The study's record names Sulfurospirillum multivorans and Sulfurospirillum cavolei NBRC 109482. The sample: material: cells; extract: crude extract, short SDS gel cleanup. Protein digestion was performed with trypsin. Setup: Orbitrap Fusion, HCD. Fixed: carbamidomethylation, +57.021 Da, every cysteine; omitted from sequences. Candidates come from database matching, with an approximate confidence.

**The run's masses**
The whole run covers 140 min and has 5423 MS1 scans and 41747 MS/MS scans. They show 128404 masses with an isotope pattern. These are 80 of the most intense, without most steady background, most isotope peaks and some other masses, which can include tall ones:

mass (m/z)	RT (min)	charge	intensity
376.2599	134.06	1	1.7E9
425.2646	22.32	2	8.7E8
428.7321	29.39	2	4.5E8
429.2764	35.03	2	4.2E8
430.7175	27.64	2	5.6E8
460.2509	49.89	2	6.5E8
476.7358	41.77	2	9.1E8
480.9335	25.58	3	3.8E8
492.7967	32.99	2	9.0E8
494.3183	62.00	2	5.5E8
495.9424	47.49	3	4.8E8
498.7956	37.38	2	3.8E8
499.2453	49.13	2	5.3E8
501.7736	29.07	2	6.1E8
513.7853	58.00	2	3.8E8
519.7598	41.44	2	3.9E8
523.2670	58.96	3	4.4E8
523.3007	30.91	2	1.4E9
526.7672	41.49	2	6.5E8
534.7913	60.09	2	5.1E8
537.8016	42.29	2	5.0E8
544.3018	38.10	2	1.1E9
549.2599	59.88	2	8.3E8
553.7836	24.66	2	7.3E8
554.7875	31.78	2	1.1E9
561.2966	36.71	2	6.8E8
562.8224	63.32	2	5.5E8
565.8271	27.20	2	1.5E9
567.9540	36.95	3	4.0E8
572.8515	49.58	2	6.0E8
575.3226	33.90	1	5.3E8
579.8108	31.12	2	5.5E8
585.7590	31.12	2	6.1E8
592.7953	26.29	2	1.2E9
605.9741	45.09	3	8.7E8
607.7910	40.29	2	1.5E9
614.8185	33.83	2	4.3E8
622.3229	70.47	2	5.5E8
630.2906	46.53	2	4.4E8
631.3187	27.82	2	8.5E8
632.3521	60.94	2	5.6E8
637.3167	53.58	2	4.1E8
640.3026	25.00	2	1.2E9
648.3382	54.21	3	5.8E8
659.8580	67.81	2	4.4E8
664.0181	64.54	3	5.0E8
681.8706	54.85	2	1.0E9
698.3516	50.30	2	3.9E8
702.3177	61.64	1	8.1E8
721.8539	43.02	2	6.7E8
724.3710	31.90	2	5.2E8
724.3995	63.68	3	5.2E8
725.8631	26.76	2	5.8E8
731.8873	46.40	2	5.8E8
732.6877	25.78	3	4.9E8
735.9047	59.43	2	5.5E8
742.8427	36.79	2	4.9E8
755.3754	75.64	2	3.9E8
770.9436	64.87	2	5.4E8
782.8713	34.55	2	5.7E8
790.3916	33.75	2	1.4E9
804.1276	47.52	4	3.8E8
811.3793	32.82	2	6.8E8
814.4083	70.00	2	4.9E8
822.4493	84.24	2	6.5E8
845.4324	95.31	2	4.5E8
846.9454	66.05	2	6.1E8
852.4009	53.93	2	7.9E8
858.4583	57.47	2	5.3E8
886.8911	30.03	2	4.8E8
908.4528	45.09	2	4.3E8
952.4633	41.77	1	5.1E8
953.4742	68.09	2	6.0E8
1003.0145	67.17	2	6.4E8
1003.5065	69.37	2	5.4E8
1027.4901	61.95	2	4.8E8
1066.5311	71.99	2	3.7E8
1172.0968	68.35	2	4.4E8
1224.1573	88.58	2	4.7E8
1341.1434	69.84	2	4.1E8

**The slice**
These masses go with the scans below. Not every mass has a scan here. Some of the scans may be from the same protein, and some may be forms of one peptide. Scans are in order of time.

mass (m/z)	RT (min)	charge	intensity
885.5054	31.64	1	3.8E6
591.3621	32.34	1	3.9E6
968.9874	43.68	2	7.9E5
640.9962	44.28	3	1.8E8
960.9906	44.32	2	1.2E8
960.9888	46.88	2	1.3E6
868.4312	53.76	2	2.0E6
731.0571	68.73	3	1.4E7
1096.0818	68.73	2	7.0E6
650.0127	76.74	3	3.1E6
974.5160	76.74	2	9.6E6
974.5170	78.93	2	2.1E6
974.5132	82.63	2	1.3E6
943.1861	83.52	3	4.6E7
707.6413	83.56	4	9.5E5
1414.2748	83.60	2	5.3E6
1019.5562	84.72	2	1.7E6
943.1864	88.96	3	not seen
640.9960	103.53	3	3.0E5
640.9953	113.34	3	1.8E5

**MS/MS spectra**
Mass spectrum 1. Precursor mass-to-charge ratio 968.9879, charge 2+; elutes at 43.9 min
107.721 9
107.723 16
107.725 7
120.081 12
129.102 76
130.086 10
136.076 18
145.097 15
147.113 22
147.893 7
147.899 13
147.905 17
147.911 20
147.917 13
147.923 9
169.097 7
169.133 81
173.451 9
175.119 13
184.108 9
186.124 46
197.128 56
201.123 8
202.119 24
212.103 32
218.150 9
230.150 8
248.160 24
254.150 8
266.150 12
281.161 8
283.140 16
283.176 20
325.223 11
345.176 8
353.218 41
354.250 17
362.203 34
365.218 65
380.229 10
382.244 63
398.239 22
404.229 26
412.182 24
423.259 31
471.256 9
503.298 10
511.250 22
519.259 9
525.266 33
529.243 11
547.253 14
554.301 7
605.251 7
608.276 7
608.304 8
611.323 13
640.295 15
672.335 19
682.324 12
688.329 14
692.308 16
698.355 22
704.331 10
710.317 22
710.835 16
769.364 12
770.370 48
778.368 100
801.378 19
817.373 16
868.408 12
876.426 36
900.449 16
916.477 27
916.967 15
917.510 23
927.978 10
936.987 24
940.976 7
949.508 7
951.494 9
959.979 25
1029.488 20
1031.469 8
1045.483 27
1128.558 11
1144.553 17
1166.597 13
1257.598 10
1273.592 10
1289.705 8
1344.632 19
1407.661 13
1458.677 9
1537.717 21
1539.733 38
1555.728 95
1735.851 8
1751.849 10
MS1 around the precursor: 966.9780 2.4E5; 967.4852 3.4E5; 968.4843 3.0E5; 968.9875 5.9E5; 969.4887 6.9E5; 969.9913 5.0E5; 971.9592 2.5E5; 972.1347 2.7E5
Fragment annotation: nothing assigned
Peptide call: unassigned

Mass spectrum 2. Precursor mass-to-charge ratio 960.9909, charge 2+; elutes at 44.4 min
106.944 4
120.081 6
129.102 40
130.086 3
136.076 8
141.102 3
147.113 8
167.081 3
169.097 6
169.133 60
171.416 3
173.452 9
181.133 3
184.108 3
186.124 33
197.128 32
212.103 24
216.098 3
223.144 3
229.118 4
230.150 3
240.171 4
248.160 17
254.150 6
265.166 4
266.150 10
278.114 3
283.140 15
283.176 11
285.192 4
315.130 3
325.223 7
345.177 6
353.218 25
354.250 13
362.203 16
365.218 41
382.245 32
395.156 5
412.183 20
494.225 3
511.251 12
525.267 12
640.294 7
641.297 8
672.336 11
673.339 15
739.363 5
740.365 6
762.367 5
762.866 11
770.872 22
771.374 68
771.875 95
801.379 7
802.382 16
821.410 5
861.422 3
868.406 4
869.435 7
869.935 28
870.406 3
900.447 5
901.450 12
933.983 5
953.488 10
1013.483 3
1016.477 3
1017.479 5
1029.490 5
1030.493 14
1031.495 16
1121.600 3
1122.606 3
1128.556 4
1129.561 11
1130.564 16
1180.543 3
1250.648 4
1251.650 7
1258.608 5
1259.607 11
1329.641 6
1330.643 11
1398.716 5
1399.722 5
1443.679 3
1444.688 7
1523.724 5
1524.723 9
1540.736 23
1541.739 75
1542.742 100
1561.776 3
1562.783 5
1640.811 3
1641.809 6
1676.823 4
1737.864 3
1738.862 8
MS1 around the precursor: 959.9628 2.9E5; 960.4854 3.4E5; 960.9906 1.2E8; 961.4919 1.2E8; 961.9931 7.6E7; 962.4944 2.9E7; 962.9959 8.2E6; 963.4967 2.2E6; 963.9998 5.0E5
Fragment annotation: 120.081 imm(F), 129.102 y1-H2O, 130.086 y1-NH3, 136.076 imm(Y), 147.113 y1, 169.097 b2-NH3, 169.133 int(PV-CO), 184.108 int(PN-CO), 186.124 b2, 197.128 int(PV), 212.103 int(PN), 216.098 int(NT), 229.118 int(EV), 230.150 y2-H2O, 248.160 y2, 265.166 b3-H2O, 266.150 b3-NH3, 278.114 int(YN), 283.140 int(PNA), 283.176 b3, 315.130 int(NAE), 325.223 int(KPV), 345.177 y3-NH3, 354.250 a4, 362.203 y3, 365.218 b4-NH3, 382.245 b4, 412.183 int(PNAE), 511.251 int(PNAEV), 525.267 y4, 640.294 int(PNAEVE), 672.336 y5, 771.875 b14-NH3²⁺, 801.379 y6, 900.447 y7, 1029.490 y8, 1128.556 y9, 1542.742 b14-NH3
Peptide call: GKPVPNAEVEVEFYNTK
Estimated confidence: high, 99%

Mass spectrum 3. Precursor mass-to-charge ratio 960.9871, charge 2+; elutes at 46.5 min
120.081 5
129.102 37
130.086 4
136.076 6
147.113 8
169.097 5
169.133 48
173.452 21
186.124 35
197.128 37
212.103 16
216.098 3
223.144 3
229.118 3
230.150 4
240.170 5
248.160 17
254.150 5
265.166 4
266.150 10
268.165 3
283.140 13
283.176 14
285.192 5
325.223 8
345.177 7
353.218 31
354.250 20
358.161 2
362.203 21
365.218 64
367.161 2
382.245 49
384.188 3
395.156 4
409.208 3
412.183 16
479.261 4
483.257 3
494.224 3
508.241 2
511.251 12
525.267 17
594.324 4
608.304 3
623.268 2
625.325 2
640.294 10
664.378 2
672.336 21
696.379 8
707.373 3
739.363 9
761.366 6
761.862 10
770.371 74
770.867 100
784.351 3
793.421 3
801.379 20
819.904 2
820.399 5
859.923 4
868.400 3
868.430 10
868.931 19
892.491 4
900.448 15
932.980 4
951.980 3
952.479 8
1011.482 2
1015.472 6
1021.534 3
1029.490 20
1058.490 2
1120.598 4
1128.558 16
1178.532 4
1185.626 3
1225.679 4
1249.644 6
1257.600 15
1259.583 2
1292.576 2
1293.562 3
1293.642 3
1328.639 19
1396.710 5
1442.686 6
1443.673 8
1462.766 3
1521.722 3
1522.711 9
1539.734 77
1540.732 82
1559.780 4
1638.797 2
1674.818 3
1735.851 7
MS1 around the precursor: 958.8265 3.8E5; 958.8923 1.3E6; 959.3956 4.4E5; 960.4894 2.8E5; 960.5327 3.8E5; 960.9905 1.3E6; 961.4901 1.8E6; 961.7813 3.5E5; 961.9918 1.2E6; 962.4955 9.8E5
The same precursor as scan 2, but 2 min later. Recurring here: that scan's y2, y3, y4, y5, y6, y7, y8 and y9.
Fragment annotation: 120.081 imm(F), 129.102 y1-H2O, 130.086 y1-NH3, 136.076 imm(Y), 147.113 y1, 169.097 b2-NH3, 169.133 int(PV-CO), 186.124 b2, 197.128 int(PV), 212.103 int(PN), 216.098 int(NT), 229.118 int(EV), 230.150 y2-H2O, 248.160 y2, 265.166 b3-H2O, 266.150 b3-NH3, 283.140 int(PNA), 283.176 b3, 325.223 int(KPV), 345.177 y3-NH3, 354.250 a4, 358.161 int(EVE), 362.203 y3, 365.218 b4-NH3, 382.245 b4, 412.183 int(PNAE), 479.261 int(PVPNA), 508.241 y4-NH3, 511.251 int(PNAEV), 525.267 y4, 608.304 int(PVPNAE), 625.325 b12²⁺, 640.294 int(PNAEVE), 664.378 b7, 672.336 y5, 761.366 y13-H2O²⁺, 761.862 y13-NH3²⁺, 770.371 y13²⁺, 770.867 y13²⁺ M+1, 784.351 y6-NH3, 793.421 b8, 801.379 y6, 819.904 y14²⁺, 859.923 y15-NH3²⁺, 868.430 y15²⁺, 868.931 y15²⁺ M+1, 892.491 b9, 900.448 y7, 951.980 precursor-H2O²⁺, 952.479 precursor-NH3²⁺, 1011.482 y8-H2O, 1021.534 b10, 1029.490 y8, 1120.598 b11, 1128.558 y9, 1249.644 b12, 1257.600 y10, 1328.639 y11, 1396.710 b13, 1442.686 y12, 1521.722 y13-H2O, 1522.711 y13-NH3, 1539.734 y13, 1540.732 y13 M+1, 1559.780 b14, 1638.797 y14, 1735.851 y15
Peptide call: GKPVPNAEVEVEFYNTK
Estimated confidence: high, 99%

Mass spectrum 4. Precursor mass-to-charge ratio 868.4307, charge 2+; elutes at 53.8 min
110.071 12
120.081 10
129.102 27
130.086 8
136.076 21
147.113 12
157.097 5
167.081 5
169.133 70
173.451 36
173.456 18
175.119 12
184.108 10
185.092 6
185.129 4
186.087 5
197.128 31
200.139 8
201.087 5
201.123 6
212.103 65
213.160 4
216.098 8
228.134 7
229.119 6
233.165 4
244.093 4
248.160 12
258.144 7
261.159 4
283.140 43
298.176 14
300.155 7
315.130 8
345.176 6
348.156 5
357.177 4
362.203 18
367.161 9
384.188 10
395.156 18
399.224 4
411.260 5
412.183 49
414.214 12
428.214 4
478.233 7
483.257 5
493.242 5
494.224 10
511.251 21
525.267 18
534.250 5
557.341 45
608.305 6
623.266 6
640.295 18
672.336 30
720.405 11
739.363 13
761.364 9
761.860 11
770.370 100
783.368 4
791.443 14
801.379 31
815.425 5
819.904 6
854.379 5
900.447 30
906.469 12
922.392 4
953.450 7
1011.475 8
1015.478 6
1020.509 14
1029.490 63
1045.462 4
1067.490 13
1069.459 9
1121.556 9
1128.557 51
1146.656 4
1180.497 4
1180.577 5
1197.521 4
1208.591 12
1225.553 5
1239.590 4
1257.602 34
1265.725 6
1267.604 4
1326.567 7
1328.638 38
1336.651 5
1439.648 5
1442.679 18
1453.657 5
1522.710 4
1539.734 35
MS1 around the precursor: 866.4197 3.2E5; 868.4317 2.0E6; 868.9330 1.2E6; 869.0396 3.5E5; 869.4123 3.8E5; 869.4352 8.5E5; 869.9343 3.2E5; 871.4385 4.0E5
Against scan 3, this peptide measures about 185.11 Da lighter. Shared peaks include scan 3's y8, y9, y10, y11, y12, y13, y13²⁺ and y14²⁺. Moved by the same mass: that scan's b4 to 197.128 (b2 here), b8 to 608.305 (b6 here).
Fragment annotation: 120.081 imm(F), 129.102 y1-H2O, 130.086 y1-NH3, 136.076 imm(Y), 147.113 y1, 169.133 a2, 184.108 int(PN-CO), 186.087 int(NA), 197.128 b2, 201.087 int(AE), 201.123 int(EV-CO), 212.103 int(PN), 216.098 int(NT), 229.119 int(EV), 248.160 y2, 283.140 int(PNA), 300.155 int(AEV), 315.130 int(NAE), 345.176 y3-NH3, 362.203 y3, 412.183 int(PNAE), 511.251 int(PNAEV), 525.267 y4, 608.305 b6, 640.295 int(PNAEVE), 672.336 y5, 761.364 y13-H2O²⁺, 761.860 y13-NH3²⁺, 770.370 y13²⁺, 783.368 y6-H2O, 801.379 y6, 819.904 y14²⁺, 900.447 y7, 1011.475 y8-H2O, 1029.490 y8, 1128.557 y9, 1239.590 y10-H2O, 1257.602 y10, 1328.638 y11, 1442.679 y12, 1522.710 y13-NH3, 1539.734 y13
Peptide call: PVPNAEVEVEFYNTK
Estimated confidence: high, 99%

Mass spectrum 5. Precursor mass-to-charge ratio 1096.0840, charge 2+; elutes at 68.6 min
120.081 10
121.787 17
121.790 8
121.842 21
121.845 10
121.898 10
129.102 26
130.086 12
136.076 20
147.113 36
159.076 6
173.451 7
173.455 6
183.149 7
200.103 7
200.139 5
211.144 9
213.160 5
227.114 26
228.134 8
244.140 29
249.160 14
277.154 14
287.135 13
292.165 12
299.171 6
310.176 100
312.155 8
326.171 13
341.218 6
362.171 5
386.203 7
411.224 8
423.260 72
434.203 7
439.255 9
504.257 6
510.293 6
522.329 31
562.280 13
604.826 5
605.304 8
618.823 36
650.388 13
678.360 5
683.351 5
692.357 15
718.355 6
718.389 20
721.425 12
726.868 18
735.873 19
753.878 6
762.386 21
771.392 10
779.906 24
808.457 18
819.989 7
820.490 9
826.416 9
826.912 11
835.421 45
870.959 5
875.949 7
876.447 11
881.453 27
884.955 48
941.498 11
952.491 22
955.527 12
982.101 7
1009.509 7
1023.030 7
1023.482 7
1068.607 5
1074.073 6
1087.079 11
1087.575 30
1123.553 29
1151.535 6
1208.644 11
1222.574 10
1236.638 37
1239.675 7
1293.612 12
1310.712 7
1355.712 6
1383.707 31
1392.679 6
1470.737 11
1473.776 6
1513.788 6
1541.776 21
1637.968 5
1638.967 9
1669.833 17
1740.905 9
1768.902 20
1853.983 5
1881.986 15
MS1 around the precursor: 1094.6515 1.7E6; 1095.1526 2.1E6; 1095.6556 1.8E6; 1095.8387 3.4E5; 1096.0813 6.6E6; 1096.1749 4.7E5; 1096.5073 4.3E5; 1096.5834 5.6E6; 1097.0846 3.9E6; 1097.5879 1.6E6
Fragment annotation: 120.081 imm(F), 129.102 y1-H2O, 130.086 y1-NH3, 136.076 imm(Y), 147.113 y1, 159.076 int(SA), 200.103 int(AQ), 200.139 int(NL-CO), 213.160 int(VL), 227.114 b2-NH3, 228.134 int(NL), 244.140 b2, 249.160 int(LY-CO), 277.154 int(LY), 287.135 int(SAQ), 292.165 y2-H2O, 299.171 int(AQV), 310.176 y2, 341.218 int(QVL), 362.171 int(PYT), 386.203 int(SAQV), 423.260 y3, 434.203 int(FSAQ), 504.257 b4, 522.329 y4, 562.280 b10²⁺, 605.304 b5, 618.823 b11²⁺, 650.388 y5, 683.351 b12-H2O²⁺, 692.357 b12²⁺, 718.389 b6, 721.425 y6, 726.868 b13-H2O²⁺, 735.873 b13²⁺, 762.386 b14-H2O²⁺, 771.392 b14²⁺, 808.457 y7, 826.416 b15-H2O²⁺, 826.912 b15-NH3²⁺, 835.421 b15²⁺, 875.949 b16-H2O²⁺, 876.447 b16-NH3²⁺, 881.453 b7, 884.955 b16²⁺, 941.498 b17²⁺, 952.491 b8, 955.527 y8, 1009.509 b9, 1023.030 b18²⁺, 1068.607 y9, 1087.079 precursor-H2O²⁺, 1087.575 precursor-NH3²⁺, 1123.553 b10, 1208.644 a11, 1236.638 b11, 1239.675 y11, 1310.712 y12, 1355.712 a12, 1383.707 b12, 1470.737 b13, 1473.776 y13, 1513.788 a14, 1541.776 b14, 1669.833 b15, 1740.905 a16, 1768.902 b16, 1853.983 a17, 1881.986 b17
Peptide call: SRPYTLYAGNLFSAQVLYK
Estimated confidence: high, 99%

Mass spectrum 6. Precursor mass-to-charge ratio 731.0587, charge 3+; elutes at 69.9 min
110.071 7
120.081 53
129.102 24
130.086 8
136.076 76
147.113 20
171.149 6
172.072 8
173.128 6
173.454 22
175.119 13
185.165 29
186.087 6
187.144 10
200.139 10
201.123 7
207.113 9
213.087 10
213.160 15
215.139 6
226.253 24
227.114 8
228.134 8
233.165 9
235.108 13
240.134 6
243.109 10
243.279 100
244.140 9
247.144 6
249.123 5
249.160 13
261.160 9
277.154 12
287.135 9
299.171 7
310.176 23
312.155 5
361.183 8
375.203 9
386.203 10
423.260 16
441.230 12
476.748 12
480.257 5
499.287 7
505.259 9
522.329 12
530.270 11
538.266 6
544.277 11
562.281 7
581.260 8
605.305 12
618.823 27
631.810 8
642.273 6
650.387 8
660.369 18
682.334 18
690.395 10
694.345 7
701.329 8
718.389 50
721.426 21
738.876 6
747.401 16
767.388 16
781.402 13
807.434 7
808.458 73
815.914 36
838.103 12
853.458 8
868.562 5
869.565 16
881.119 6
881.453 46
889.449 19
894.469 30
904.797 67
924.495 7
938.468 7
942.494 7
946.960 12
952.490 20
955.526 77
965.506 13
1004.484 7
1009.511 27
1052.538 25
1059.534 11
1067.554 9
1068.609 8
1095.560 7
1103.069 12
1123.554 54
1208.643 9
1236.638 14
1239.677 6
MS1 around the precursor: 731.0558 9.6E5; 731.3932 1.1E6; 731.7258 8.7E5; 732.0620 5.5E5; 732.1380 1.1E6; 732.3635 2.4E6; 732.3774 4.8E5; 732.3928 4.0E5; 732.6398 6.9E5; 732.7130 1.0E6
The same neutral mass as scan 5, in a different charge state. The peaks in common include scan 5's y3, y4, y5, y6, y7, y8, y9 and y11.
Fragment annotation: 120.081 imm(F), 129.102 y1-H2O, 130.086 y1-NH3, 136.076 imm(Y), 147.113 y1, 172.072 int(GN), 185.165 int(VL-CO), 187.144 int(TL-CO), 200.139 int(NL-CO), 207.113 int(YA-CO), 213.160 int(VL), 215.139 int(TL), 227.114 b2-NH3, 228.134 int(NL), 233.165 int(LF-CO), 235.108 int(YA), 243.109 int(AGN), 244.140 b2, 249.160 int(LY-CO), 261.160 int(LF), 277.154 int(LY), 287.135 int(SAQ), 299.171 int(AQV), 310.176 y2, 375.203 int(NLF), 386.203 int(SAQV), 423.260 y3, 441.230 b7²⁺, 476.748 b8²⁺, 505.259 b9²⁺, 522.329 y4, 562.281 b10²⁺, 605.305 b5, 618.823 b11²⁺, 650.387 y5, 690.395 a6, 718.389 b6, 721.426 y6, 808.458 y7, 853.458 a7, 881.453 b7, 924.495 a8, 952.490 b8, 955.526 y8, 965.506 y17-H2O²⁺, 1009.511 b9, 1068.609 y9, 1095.560 a10, 1123.554 b10, 1208.643 a11, 1236.638 b11, 1239.677 y11
Peptide call: SRPYTLYAGNLFSAQVLYK
Estimated confidence: high, 99%

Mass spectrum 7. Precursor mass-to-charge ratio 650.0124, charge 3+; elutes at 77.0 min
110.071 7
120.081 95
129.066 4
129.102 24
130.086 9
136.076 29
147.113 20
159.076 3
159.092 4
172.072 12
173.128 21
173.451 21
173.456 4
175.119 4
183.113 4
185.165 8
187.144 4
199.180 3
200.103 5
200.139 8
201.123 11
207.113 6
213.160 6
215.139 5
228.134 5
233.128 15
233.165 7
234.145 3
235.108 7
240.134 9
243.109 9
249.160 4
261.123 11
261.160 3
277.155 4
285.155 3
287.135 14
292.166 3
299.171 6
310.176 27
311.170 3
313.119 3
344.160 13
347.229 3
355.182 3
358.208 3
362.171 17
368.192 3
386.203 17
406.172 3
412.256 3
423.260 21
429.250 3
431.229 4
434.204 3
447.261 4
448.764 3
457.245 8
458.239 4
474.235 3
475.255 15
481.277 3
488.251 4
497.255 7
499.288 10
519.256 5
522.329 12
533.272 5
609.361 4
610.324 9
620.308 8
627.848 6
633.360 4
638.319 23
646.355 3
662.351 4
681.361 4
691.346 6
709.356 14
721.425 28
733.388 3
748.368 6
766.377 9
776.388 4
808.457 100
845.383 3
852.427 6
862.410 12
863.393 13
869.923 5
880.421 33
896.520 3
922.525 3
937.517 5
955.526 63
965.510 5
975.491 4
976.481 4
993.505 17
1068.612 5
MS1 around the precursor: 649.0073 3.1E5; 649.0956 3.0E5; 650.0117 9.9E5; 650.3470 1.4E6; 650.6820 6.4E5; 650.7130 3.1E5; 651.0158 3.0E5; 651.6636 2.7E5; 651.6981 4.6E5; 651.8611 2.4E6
Against scan 5, the neutral mass is about 243.14 Da lighter. Recurring here: scan 5's y1, y2, y3, y4, y6, y7, y8 and y9. Moved by the same mass: scan 5's b4 to 261.123 (b2 here), b5 to 362.171 (b3 here), b6 to 475.255 (b4 here), b7 to 638.319 (b5 here), b8 to 709.356 (b6 here).
Fragment annotation: 120.081 imm(F), 129.066 int(AG), 129.102 y1-H2O, 130.086 y1-NH3, 136.076 imm(Y), 147.113 y1, 159.076 int(SA), 172.072 int(GN), 185.165 int(VL-CO), 187.144 int(TL-CO), 200.103 int(AQ), 200.139 int(NL-CO), 207.113 int(YA-CO), 213.160 int(VL), 215.139 int(TL), 228.134 int(NL), 233.128 a2, 233.165 int(LF-CO), 235.108 int(YA), 243.109 int(AGN), 249.160 int(LY-CO), 261.123 b2, 261.160 int(LF), 277.155 int(LY), 285.155 int(GNL), 287.135 int(SAQ), 292.166 y2-H2O, 299.171 int(AQV), 310.176 y2, 344.160 b3-H2O, 362.171 b3, 386.203 int(SAQV), 406.172 int(YAGN), 412.256 int(AQVL), 423.260 y3, 434.204 int(FSAQ), 447.261 a4, 457.245 b4-H2O, 475.255 b4, 522.329 y4, 610.324 a5, 620.308 b5-H2O, 633.360 y5-NH3, 638.319 b5, 681.361 a6, 691.346 b6-H2O, 709.356 b6, 721.425 y6, 748.368 b7-H2O, 766.377 b7, 808.457 y7, 852.427 a8, 862.410 b8-H2O, 863.393 b8-NH3, 880.421 b8, 937.517 y8-H2O, 955.526 y8, 965.510 a9, 975.491 b9-H2O, 976.481 b9-NH3, 993.505 b9, 1068.612 y9
Peptide call: PYTLYAGNLFSAQVLYK
Estimated confidence: high, 99%

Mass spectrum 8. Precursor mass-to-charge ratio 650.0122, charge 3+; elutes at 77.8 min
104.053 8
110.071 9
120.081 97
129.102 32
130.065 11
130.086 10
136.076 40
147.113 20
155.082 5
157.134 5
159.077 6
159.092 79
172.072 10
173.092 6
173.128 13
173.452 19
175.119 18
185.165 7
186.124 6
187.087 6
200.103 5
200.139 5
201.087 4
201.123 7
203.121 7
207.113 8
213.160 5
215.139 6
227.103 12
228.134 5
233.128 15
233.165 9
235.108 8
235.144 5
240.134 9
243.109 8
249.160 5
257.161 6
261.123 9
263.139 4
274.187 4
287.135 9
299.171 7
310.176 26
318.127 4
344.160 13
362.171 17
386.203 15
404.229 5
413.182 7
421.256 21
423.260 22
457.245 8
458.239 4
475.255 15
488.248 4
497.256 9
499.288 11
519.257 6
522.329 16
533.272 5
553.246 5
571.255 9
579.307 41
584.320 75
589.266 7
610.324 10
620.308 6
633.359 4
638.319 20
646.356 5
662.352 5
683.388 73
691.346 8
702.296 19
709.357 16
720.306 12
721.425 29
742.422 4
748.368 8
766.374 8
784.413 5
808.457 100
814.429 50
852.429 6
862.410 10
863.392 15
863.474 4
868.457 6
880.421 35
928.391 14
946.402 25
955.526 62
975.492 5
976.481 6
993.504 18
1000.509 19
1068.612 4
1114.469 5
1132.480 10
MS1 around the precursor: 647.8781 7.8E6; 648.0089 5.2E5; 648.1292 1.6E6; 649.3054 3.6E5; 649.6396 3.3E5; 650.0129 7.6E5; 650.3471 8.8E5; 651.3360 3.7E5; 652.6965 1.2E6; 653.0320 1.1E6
Same precursor as scan 7. Shared peaks include that scan's y1, y2, y3, y4, y6, y7, y8 and y9.
Fragment annotation: 120.081 imm(F), 129.102 y1-H2O, 130.086 y1-NH3, 136.076 imm(Y), 147.113 y1, 159.077 int(SA), 172.072 int(GN), 185.165 int(VL-CO), 200.103 int(AQ), 200.139 int(NL-CO), 207.113 int(YA-CO), 213.160 int(VL), 215.139 int(TL), 228.134 int(NL), 233.128 a2, 235.108 int(YA), 243.109 int(AGN), 261.123 b2, 287.135 int(SAQ), 299.171 int(AQV), 310.176 y2, 344.160 b3-H2O, 362.171 b3, 386.203 int(SAQV), 423.260 y3, 457.245 b4-H2O, 475.255 b4, 522.329 y4, 610.324 a5, 620.308 b5-H2O, 633.359 y5-NH3, 638.319 b5, 691.346 b6-H2O, 709.357 b6, 721.425 y6, 748.368 b7-H2O, 766.374 b7, 808.457 y7, 852.429 a8, 862.410 b8-H2O, 863.392 b8-NH3, 880.421 b8, 955.526 y8, 975.492 b9-H2O, 976.481 b9-NH3, 993.504 b9, 1068.612 y9
Peptide call: PYTLYAGNLFSAQVLYK
Estimated confidence: high, 99%

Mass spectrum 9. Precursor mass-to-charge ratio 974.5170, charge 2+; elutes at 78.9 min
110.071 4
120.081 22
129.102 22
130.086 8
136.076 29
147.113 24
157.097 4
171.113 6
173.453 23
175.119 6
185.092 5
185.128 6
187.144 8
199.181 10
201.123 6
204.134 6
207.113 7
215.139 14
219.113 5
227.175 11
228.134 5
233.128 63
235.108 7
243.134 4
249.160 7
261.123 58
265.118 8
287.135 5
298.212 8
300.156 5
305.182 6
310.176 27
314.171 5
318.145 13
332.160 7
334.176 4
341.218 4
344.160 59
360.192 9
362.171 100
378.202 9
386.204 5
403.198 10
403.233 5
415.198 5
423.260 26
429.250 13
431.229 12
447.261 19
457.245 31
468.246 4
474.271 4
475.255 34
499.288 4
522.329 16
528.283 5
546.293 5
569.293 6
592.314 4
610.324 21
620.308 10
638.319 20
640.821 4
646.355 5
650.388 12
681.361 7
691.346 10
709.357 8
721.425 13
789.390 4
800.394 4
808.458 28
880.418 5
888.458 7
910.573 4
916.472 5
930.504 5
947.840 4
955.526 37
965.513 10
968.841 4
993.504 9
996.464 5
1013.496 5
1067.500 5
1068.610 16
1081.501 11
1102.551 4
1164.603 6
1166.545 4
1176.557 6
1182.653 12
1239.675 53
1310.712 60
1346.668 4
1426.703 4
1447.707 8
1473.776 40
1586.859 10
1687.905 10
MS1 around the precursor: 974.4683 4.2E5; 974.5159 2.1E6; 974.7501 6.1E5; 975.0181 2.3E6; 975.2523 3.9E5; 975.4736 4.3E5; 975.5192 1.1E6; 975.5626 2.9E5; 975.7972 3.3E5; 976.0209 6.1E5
The same neutral mass as scan 7, at another charge, but 2 min later. Shared peaks include that scan's y1, y2, y3, y4, y6, y7, y8 and y9.
Fragment annotation: 120.081 imm(F), 129.102 y1-H2O, 130.086 y1-NH3, 136.076 imm(Y), 147.113 y1, 187.144 int(TL-CO), 207.113 int(YA-CO), 215.139 int(TL), 228.134 int(NL), 233.128 a2, 235.108 int(YA), 261.123 b2, 265.118 int(YT), 287.135 int(SAQ), 310.176 y2, 334.176 a3, 341.218 int(QVL), 344.160 b3-H2O, 360.192 int(YTL-H2O), 362.171 b3, 378.202 int(YTL), 386.204 int(SAQV), 423.260 y3, 447.261 a4, 457.245 b4-H2O, 475.255 b4, 522.329 y4, 610.324 a5, 620.308 b5-H2O, 638.319 b5, 650.388 y5, 681.361 a6, 691.346 b6-H2O, 709.357 b6, 721.425 y6, 808.458 y7, 880.418 b8, 955.526 y8, 965.513 precursor-H2O²⁺, 993.504 b9, 1068.610 y9, 1182.653 y10, 1239.675 y11, 1310.712 y12, 1426.703 b13, 1473.776 y13, 1586.859 y14, 1687.905 y15
Peptide call: PYTLYAGNLFSAQVLYK
Estimated confidence: high, 99%

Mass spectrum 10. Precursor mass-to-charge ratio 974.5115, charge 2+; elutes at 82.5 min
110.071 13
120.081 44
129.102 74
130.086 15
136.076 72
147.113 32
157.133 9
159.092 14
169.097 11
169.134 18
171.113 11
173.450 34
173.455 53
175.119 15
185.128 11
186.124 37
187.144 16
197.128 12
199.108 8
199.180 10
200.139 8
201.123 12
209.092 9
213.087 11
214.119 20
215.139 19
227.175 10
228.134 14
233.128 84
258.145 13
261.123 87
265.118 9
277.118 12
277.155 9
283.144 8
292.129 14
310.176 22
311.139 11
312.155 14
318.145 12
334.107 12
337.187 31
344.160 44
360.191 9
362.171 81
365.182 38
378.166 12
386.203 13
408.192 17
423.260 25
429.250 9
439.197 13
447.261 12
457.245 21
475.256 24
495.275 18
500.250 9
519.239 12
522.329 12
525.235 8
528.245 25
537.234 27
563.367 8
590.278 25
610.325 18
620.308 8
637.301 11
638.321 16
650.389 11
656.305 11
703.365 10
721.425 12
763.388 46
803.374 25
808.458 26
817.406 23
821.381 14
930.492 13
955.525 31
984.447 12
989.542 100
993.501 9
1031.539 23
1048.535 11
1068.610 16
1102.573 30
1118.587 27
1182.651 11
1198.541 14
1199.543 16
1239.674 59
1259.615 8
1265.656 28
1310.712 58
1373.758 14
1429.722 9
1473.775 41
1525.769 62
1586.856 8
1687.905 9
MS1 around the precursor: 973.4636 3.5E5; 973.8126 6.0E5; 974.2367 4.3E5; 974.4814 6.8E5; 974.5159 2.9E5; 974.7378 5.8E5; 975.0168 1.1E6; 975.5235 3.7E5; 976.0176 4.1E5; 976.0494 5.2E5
The same neutral mass as scan 8, in a different charge state, but 5 min later. The peaks in common include scan 8's y1, y2, y3, y4, y6, y7, y8 and y9.
Fragment annotation: 120.081 imm(F), 129.102 y1-H2O, 130.086 y1-NH3, 136.076 imm(Y), 147.113 y1, 187.144 int(TL-CO), 197.128 int(TL-H2O), 200.139 int(NL-CO), 215.139 int(TL), 228.134 int(NL), 233.128 a2, 261.123 b2, 265.118 int(YT), 277.155 int(LY), 292.129 int(YAG), 310.176 y2, 344.160 b3-H2O, 362.171 b3, 386.203 int(SAQV), 423.260 y3, 447.261 a4, 457.245 b4-H2O, 475.256 b4, 522.329 y4, 610.325 a5, 620.308 b5-H2O, 638.321 b5, 650.389 y5, 721.425 y6, 808.458 y7, 955.525 y8, 993.501 b9, 1068.610 y9, 1182.651 y10, 1239.674 y11, 1310.712 y12, 1473.775 y13, 1525.769 b14, 1586.856 y14, 1687.905 y15
Peptide call: PYTLYAGNLFSAQVLYK
Estimated confidence: high, 99%

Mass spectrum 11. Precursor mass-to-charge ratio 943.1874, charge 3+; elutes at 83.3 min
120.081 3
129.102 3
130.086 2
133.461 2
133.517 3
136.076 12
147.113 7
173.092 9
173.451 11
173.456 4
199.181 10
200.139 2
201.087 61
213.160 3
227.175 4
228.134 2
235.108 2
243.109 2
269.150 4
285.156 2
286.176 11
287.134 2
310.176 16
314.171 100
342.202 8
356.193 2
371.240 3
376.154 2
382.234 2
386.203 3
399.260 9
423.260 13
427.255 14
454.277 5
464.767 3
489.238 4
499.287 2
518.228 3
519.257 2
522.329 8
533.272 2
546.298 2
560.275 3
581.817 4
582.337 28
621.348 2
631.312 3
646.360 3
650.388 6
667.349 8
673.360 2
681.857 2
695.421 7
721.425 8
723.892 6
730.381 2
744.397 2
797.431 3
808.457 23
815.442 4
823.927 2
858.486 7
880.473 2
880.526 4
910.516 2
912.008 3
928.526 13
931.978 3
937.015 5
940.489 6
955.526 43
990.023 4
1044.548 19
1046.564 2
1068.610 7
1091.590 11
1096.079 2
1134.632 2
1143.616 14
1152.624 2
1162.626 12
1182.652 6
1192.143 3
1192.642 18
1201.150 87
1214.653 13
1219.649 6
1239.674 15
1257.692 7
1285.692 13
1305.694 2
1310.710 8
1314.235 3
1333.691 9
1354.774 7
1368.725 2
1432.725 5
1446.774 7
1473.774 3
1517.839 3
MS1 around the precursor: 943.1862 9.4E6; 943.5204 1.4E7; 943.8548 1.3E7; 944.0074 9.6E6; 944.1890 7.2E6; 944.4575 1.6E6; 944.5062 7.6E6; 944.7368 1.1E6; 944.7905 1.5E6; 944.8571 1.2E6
Relative to scan 6, the neutral mass is about 636.39 Da heavier. The peaks in common include scan 6's y3, y4, y5, y6, y7, y8, y9 and y11. Shifted by that mass, divided by the ion's charge: scan 6's b2 to 880.526 (b8 here), b6 to 1354.774 (b12 here), b7 to 1517.839 (b13 here), b10²⁺ to 880.473 (b16²⁺ here), b11²⁺ to 937.015 (b17²⁺ here).
Fragment annotation: 120.081 imm(F), 129.102 y1-H2O, 130.086 y1-NH3, 136.076 imm(Y), 147.113 y1, 173.092 a2, 200.139 int(NL-CO), 201.087 b2, 213.160 int(VL), 228.134 int(NL), 235.108 int(YA), 243.109 int(AGN), 285.156 int(GNL), 286.176 a3, 287.134 int(SAQ), 310.176 y2, 314.171 b3, 356.193 int(AGNL), 386.203 int(SAQV), 399.260 a4, 423.260 y3, 427.255 b4, 454.277 int(PLSR), 522.329 y4, 621.348 b11²⁺, 650.388 y5, 721.425 y6, 808.457 y7, 880.473 b16²⁺, 880.526 b8, 937.015 b17²⁺, 955.526 y8, 1068.610 y9, 1096.079 y19²⁺, 1143.616 y20-H2O²⁺, 1152.624 y20²⁺, 1182.652 y10, 1192.143 y21-H2O²⁺, 1192.642 y21-NH3²⁺, 1201.150 y21²⁺, 1239.674 y11, 1257.692 y22²⁺, 1310.710 y12, 1314.235 y23²⁺, 1354.774 b12, 1473.774 y13, 1517.839 b13
Peptide call: AEIIPLSRPYTLYAGNLFSAQVLYK
Estimated confidence: high, 99%
Likely interfering peptide: ILDLM[Oxidation]AAVDAYIPNPVR (2+), giving 227.175 b2, 342.202 b3, 371.240 y3, 582.337 y5, 673.360 b6, 695.421 y6, 744.397 b7, 858.486 y7, 1044.548 y9, 1214.653 y11, 1285.692 y12, 1432.725 y13

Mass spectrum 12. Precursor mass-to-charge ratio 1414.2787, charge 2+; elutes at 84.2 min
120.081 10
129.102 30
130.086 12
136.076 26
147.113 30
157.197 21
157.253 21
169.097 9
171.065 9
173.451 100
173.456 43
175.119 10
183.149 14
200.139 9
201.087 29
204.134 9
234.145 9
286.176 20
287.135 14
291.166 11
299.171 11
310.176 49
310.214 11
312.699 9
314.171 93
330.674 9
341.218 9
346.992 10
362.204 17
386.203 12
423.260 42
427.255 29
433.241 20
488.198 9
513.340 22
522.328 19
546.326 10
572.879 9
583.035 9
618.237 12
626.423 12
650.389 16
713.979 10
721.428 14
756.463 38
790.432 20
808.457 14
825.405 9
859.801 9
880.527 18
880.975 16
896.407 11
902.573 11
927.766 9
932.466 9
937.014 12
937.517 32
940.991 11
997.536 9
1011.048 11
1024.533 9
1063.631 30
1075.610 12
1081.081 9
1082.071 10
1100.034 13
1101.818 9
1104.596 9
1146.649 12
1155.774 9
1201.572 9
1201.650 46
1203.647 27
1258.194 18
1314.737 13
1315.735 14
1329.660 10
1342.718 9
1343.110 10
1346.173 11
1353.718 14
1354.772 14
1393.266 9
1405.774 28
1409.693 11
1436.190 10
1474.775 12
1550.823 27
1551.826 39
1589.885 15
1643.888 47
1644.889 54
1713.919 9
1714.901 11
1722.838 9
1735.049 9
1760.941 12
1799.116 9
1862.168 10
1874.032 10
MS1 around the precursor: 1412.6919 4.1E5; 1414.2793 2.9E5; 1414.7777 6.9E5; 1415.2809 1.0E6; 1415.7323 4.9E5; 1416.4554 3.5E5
Same neutral mass as scan 11, at another charge. Recurring here: that scan's b17²⁺, y1, y2, y3, y4, y5, y6 and y7.
Fragment annotation: 120.081 imm(F), 129.102 y1-H2O, 130.086 y1-NH3, 136.076 imm(Y), 147.113 y1, 201.087 b2, 286.176 a3, 287.135 int(SAQ), 299.171 int(AQV), 310.176 y2, 314.171 b3, 341.218 int(QVL), 386.203 int(SAQV), 423.260 y3, 427.255 b4, 522.328 y4, 650.389 y5, 721.428 y6, 808.457 y7, 880.527 b8, 937.014 b17²⁺, 937.517 y8-H2O, 1354.772 b12
Peptide call: AEIIPLSRPYTLYAGNLFSAQVLYK
Estimated confidence: high, 99%

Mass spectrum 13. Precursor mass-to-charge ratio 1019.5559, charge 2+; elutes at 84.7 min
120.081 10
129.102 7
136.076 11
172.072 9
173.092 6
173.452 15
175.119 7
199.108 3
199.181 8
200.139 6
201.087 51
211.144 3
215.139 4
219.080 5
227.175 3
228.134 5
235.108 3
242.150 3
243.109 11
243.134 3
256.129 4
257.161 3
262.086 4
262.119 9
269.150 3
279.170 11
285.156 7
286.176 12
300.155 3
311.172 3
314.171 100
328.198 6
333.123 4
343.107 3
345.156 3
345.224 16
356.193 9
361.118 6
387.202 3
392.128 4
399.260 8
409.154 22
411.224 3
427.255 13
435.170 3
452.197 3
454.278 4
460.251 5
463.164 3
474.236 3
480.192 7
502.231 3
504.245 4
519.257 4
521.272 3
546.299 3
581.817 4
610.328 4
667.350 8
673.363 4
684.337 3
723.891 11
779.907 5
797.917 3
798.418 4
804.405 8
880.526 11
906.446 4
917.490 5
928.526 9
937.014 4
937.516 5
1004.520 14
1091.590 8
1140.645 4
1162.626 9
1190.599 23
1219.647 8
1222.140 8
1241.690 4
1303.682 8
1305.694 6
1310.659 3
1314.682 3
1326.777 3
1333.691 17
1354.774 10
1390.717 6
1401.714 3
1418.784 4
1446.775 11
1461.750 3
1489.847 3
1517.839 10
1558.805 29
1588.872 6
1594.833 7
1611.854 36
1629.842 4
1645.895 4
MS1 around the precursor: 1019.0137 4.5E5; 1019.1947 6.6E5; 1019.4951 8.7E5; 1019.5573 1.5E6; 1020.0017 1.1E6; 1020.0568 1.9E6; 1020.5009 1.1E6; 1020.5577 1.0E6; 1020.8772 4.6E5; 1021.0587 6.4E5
Against scan 11, the neutral mass is about 789.44 Da lighter. Shared peaks include that scan's b2, b3, b4, b8, b12, b13 and b17²⁺. Shifted by that mass: that scan's y9 to 279.170 (y2 here), y12 to 521.272 (y5 here), y13 to 684.337 (y6 here).
Fragment annotation: 120.081 imm(F), 136.076 imm(Y), 173.092 a2, 201.087 b2, 243.109 int(AGN), 279.170 y2, 285.156 int(GNL), 286.176 a3, 314.171 b3, 356.193 int(AGNL), 399.260 a4, 427.255 b4, 454.278 int(PLSR), 504.245 y5-NH3, 521.272 y5, 684.337 y6, 797.917 y14-NH3²⁺, 798.418 y14-NH3²⁺ M+1, 880.526 b8, 937.014 b17²⁺, 937.516 b17²⁺ M+1, 1140.645 b10, 1241.690 b11, 1314.682 y11, 1326.777 a12, 1354.774 b12, 1401.714 y12, 1489.847 a13, 1517.839 b13, 1588.872 b14, 1594.833 y14-NH3, 1611.854 y14, 1645.895 b15
Peptide call: AEIIPLSRPYTLYAGNLF
Estimated confidence: high, 99%

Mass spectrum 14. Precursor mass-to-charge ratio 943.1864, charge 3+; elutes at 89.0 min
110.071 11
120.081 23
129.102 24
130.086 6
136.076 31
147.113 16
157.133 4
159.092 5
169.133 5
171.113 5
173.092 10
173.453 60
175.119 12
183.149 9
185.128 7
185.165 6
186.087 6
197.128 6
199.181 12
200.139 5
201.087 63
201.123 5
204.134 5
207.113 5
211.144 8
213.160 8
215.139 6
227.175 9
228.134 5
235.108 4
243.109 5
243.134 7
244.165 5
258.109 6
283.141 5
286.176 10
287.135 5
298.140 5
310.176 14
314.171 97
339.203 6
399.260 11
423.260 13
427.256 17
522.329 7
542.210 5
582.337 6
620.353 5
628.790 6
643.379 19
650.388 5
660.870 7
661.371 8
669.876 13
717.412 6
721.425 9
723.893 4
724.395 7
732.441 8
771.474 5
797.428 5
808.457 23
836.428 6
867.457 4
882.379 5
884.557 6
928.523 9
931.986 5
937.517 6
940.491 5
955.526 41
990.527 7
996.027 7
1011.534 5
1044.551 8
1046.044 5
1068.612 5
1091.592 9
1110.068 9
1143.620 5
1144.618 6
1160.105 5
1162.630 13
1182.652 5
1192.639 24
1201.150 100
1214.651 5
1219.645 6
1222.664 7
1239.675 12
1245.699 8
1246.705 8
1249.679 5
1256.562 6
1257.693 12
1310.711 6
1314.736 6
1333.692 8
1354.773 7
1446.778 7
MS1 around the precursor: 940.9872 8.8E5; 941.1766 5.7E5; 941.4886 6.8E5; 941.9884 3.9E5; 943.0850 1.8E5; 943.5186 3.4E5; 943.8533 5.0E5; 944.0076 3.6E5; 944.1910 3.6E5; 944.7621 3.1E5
The same precursor as scan 11, but 6 min later. Shared peaks include scan 11's y7, y8, y9, y10, y11, y12, y21²⁺ and y22²⁺.
Fragment annotation: 120.081 imm(F), 129.102 y1-H2O, 130.086 y1-NH3, 136.076 imm(Y), 147.113 y1, 173.092 a2, 183.149 int(IP-CO), 185.165 int(VL-CO), 197.128 int(TL-H2O), 199.181 int(II-CO), 200.139 int(NL-CO), 201.087 b2, 201.123 int(LS), 207.113 int(YA-CO), 211.144 int(IP), 213.160 int(VL), 215.139 int(TL), 227.175 int(II), 228.134 int(NL), 235.108 int(YA), 243.109 int(AGN), 243.134 int(EI), 286.176 a3, 287.135 int(SAQ), 310.176 y2, 314.171 b3, 399.260 a4, 423.260 y3, 427.256 b4, 522.329 y4, 650.388 y5, 721.425 y6, 808.457 y7, 937.517 precursor-NH3³⁺, 955.526 y8, 1068.612 y9, 1143.620 y20-H2O²⁺, 1144.618 b21-H2O²⁺, 1182.652 y10, 1192.639 y21-NH3²⁺, 1201.150 y21²⁺, 1239.675 y11, 1257.693 y22²⁺, 1310.711 y12, 1354.773 b12
Peptide call: AEIIPLSRPYTLYAGNLFSAQVLYK
Estimated confidence: high, 99%

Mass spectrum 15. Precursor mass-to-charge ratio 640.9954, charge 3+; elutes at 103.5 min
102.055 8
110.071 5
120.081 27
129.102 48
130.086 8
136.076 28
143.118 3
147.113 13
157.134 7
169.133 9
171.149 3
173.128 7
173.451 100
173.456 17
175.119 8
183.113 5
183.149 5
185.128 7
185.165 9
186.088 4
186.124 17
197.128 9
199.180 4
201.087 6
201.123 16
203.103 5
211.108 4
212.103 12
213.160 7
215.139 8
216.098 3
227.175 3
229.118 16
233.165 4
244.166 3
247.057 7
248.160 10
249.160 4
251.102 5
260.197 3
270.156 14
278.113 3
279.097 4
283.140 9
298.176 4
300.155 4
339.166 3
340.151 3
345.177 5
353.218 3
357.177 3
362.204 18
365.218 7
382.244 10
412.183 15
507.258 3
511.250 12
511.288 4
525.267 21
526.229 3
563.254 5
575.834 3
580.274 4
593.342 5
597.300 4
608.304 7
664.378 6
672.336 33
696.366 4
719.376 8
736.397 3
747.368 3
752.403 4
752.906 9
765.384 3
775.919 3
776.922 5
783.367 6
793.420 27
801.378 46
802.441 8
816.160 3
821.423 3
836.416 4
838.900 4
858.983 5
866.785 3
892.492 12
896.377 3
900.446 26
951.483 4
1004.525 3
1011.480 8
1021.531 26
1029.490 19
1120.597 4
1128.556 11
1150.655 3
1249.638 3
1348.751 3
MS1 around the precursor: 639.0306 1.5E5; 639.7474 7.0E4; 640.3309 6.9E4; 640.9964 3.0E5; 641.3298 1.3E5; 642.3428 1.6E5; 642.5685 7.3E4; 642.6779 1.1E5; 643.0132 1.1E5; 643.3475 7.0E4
The same neutral mass as scan 2, at another charge, but 59 min later. Shared peaks include scan 2's y2, y3, y4, y5, y6, y7, y8 and y9.
Fragment annotation: 102.055 imm(E), 120.081 imm(F), 129.102 y1-H2O, 130.086 y1-NH3, 136.076 imm(Y), 147.113 y1, 169.133 int(PV-CO), 183.113 b4-NH3²⁺, 186.088 int(NA), 186.124 b2, 197.128 int(PV), 201.087 int(AE), 201.123 int(EV-CO), 211.108 int(EV-H2O), 212.103 int(PN), 216.098 int(NT), 229.118 int(EV), 248.160 y2, 278.113 int(YN), 283.140 int(PNA), 300.155 int(AEV), 345.177 y3-NH3, 362.204 y3, 365.218 b4-NH3, 382.244 b4, 412.183 int(PNAE), 507.258 y4-H2O, 511.250 int(PNAEV), 525.267 y4, 526.229 int(FYNT), 593.342 b6, 608.304 int(PVPNAE), 664.378 b7, 672.336 y5, 783.367 y6-H2O, 793.420 b8, 801.378 y6, 892.492 b9, 900.446 y7, 1011.480 y8-H2O, 1021.531 b10, 1029.490 y8, 1120.597 b11, 1128.556 y9, 1249.638 b12
Peptide call: GKPVPNAEVEVEFYNTK
Estimated confidence: high, 99%

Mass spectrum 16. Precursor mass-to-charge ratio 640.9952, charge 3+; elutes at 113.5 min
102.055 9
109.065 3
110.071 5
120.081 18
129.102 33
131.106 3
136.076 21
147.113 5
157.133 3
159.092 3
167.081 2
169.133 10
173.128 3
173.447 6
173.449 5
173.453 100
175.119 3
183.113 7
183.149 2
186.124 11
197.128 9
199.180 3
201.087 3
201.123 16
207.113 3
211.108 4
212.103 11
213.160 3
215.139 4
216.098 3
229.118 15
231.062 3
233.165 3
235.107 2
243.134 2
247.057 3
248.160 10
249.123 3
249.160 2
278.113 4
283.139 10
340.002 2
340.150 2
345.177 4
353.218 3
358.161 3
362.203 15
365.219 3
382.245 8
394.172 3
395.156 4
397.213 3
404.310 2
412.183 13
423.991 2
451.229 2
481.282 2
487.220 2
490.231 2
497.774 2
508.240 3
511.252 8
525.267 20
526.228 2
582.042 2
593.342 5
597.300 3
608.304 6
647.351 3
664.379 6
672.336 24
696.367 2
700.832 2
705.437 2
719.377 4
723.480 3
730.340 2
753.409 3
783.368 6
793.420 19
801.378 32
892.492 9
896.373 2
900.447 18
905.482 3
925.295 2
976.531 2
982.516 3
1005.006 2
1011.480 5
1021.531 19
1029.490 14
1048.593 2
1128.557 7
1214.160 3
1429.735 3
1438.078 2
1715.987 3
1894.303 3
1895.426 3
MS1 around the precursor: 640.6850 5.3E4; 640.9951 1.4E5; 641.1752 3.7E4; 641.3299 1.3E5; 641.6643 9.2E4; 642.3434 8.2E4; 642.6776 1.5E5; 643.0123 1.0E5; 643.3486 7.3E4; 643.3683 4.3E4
Same precursor as scan 15, but 10 min later. Shared peaks include scan 15's y2, y3, y4, y5, y6, y7, y8 and y9.
Fragment annotation: 102.055 imm(E), 120.081 imm(F), 129.102 y1-H2O, 136.076 imm(Y), 147.113 y1, 169.133 int(PV-CO), 183.113 b4-NH3²⁺, 186.124 b2, 197.128 int(PV), 201.087 int(AE), 201.123 int(EV-CO), 211.108 int(EV-H2O), 212.103 int(PN), 216.098 int(NT), 229.118 int(EV), 248.160 y2, 278.113 int(YN), 283.139 int(PNA), 340.150 int(EVE-H2O), 345.177 y3-NH3, 358.161 int(EVE), 362.203 y3, 365.219 b4-NH3, 382.245 b4, 397.213 b8²⁺, 412.183 int(PNAE), 508.240 y4-NH3, 511.252 int(PNAEV), 525.267 y4, 526.228 int(FYNT), 593.342 b6, 608.304 int(PVPNAE), 647.351 b7-NH3, 664.379 b7, 672.336 y5, 783.368 y6-H2O, 793.420 b8, 801.378 y6, 892.492 b9, 900.447 y7, 1011.480 y8-H2O, 1021.531 b10, 1029.490 y8, 1128.557 y9
Peptide call: GKPVPNAEVEVEFYNTK
Estimated confidence: high, 99%

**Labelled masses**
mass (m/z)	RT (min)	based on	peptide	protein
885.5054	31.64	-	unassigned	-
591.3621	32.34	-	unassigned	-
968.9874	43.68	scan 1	unassigned	-
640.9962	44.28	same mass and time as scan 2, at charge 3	GKPVPNAEVEVEFYNTK	Periplasmic component of nickel/cobalt ECF transporter, NikK (A0AA86AMC1)
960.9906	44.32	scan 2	GKPVPNAEVEVEFYNTK	Periplasmic component of nickel/cobalt ECF transporter, NikK (A0AA86AMC1)
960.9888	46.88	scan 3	GKPVPNAEVEVEFYNTK	Periplasmic component of nickel/cobalt ECF transporter, NikK (A0AA86AMC1)
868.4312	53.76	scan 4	PVPNAEVEVEFYNTK	Periplasmic component of nickel/cobalt ECF transporter, NikK (A0AA86AMC1)
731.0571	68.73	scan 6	SRPYTLYAGNLFSAQVLYK	Periplasmic component of nickel/cobalt ECF transporter, NikK (A0AA86AMC1)
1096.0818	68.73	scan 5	SRPYTLYAGNLFSAQVLYK	Periplasmic component of nickel/cobalt ECF transporter, NikK (A0AA86AMC1)
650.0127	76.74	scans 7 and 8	PYTLYAGNLFSAQVLYK	Periplasmic component of nickel/cobalt ECF transporter, NikK (A0AA86AMC1)
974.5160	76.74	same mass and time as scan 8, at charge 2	PYTLYAGNLFSAQVLYK	Periplasmic component of nickel/cobalt ECF transporter, NikK (A0AA86AMC1)
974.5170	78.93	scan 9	PYTLYAGNLFSAQVLYK	Periplasmic component of nickel/cobalt ECF transporter, NikK (A0AA86AMC1)
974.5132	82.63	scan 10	PYTLYAGNLFSAQVLYK	Periplasmic component of nickel/cobalt ECF transporter, NikK (A0AA86AMC1)
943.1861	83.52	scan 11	AEIIPLSRPYTLYAGNLFSAQVLYK	Periplasmic component of nickel/cobalt ECF transporter, NikK (A0AA86AMC1)
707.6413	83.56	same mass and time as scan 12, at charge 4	AEIIPLSRPYTLYAGNLFSAQVLYK	Periplasmic component of nickel/cobalt ECF transporter, NikK (A0AA86AMC1)
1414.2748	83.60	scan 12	AEIIPLSRPYTLYAGNLFSAQVLYK	Periplasmic component of nickel/cobalt ECF transporter, NikK (A0AA86AMC1)
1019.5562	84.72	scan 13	AEIIPLSRPYTLYAGNLF	Periplasmic component of nickel/cobalt ECF transporter, NikK (A0AA86AMC1)
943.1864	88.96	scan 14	AEIIPLSRPYTLYAGNLFSAQVLYK	Periplasmic component of nickel/cobalt ECF transporter, NikK (A0AA86AMC1)
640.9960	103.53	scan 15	GKPVPNAEVEVEFYNTK	Periplasmic component of nickel/cobalt ECF transporter, NikK (A0AA86AMC1)
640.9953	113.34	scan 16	GKPVPNAEVEVEFYNTK	Periplasmic component of nickel/cobalt ECF transporter, NikK (A0AA86AMC1)

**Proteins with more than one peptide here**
- Scans 2, 3, 4, 5, 6, 7, 8, 9, 10, 11, 12, 13, 14, 15 and 16: 6 peptides of Periplasmic component of nickel/cobalt ECF transporter, NikK (SMUL_1631, A0AA86AMC1). These scans cover residues 140-181 of its 248 residues.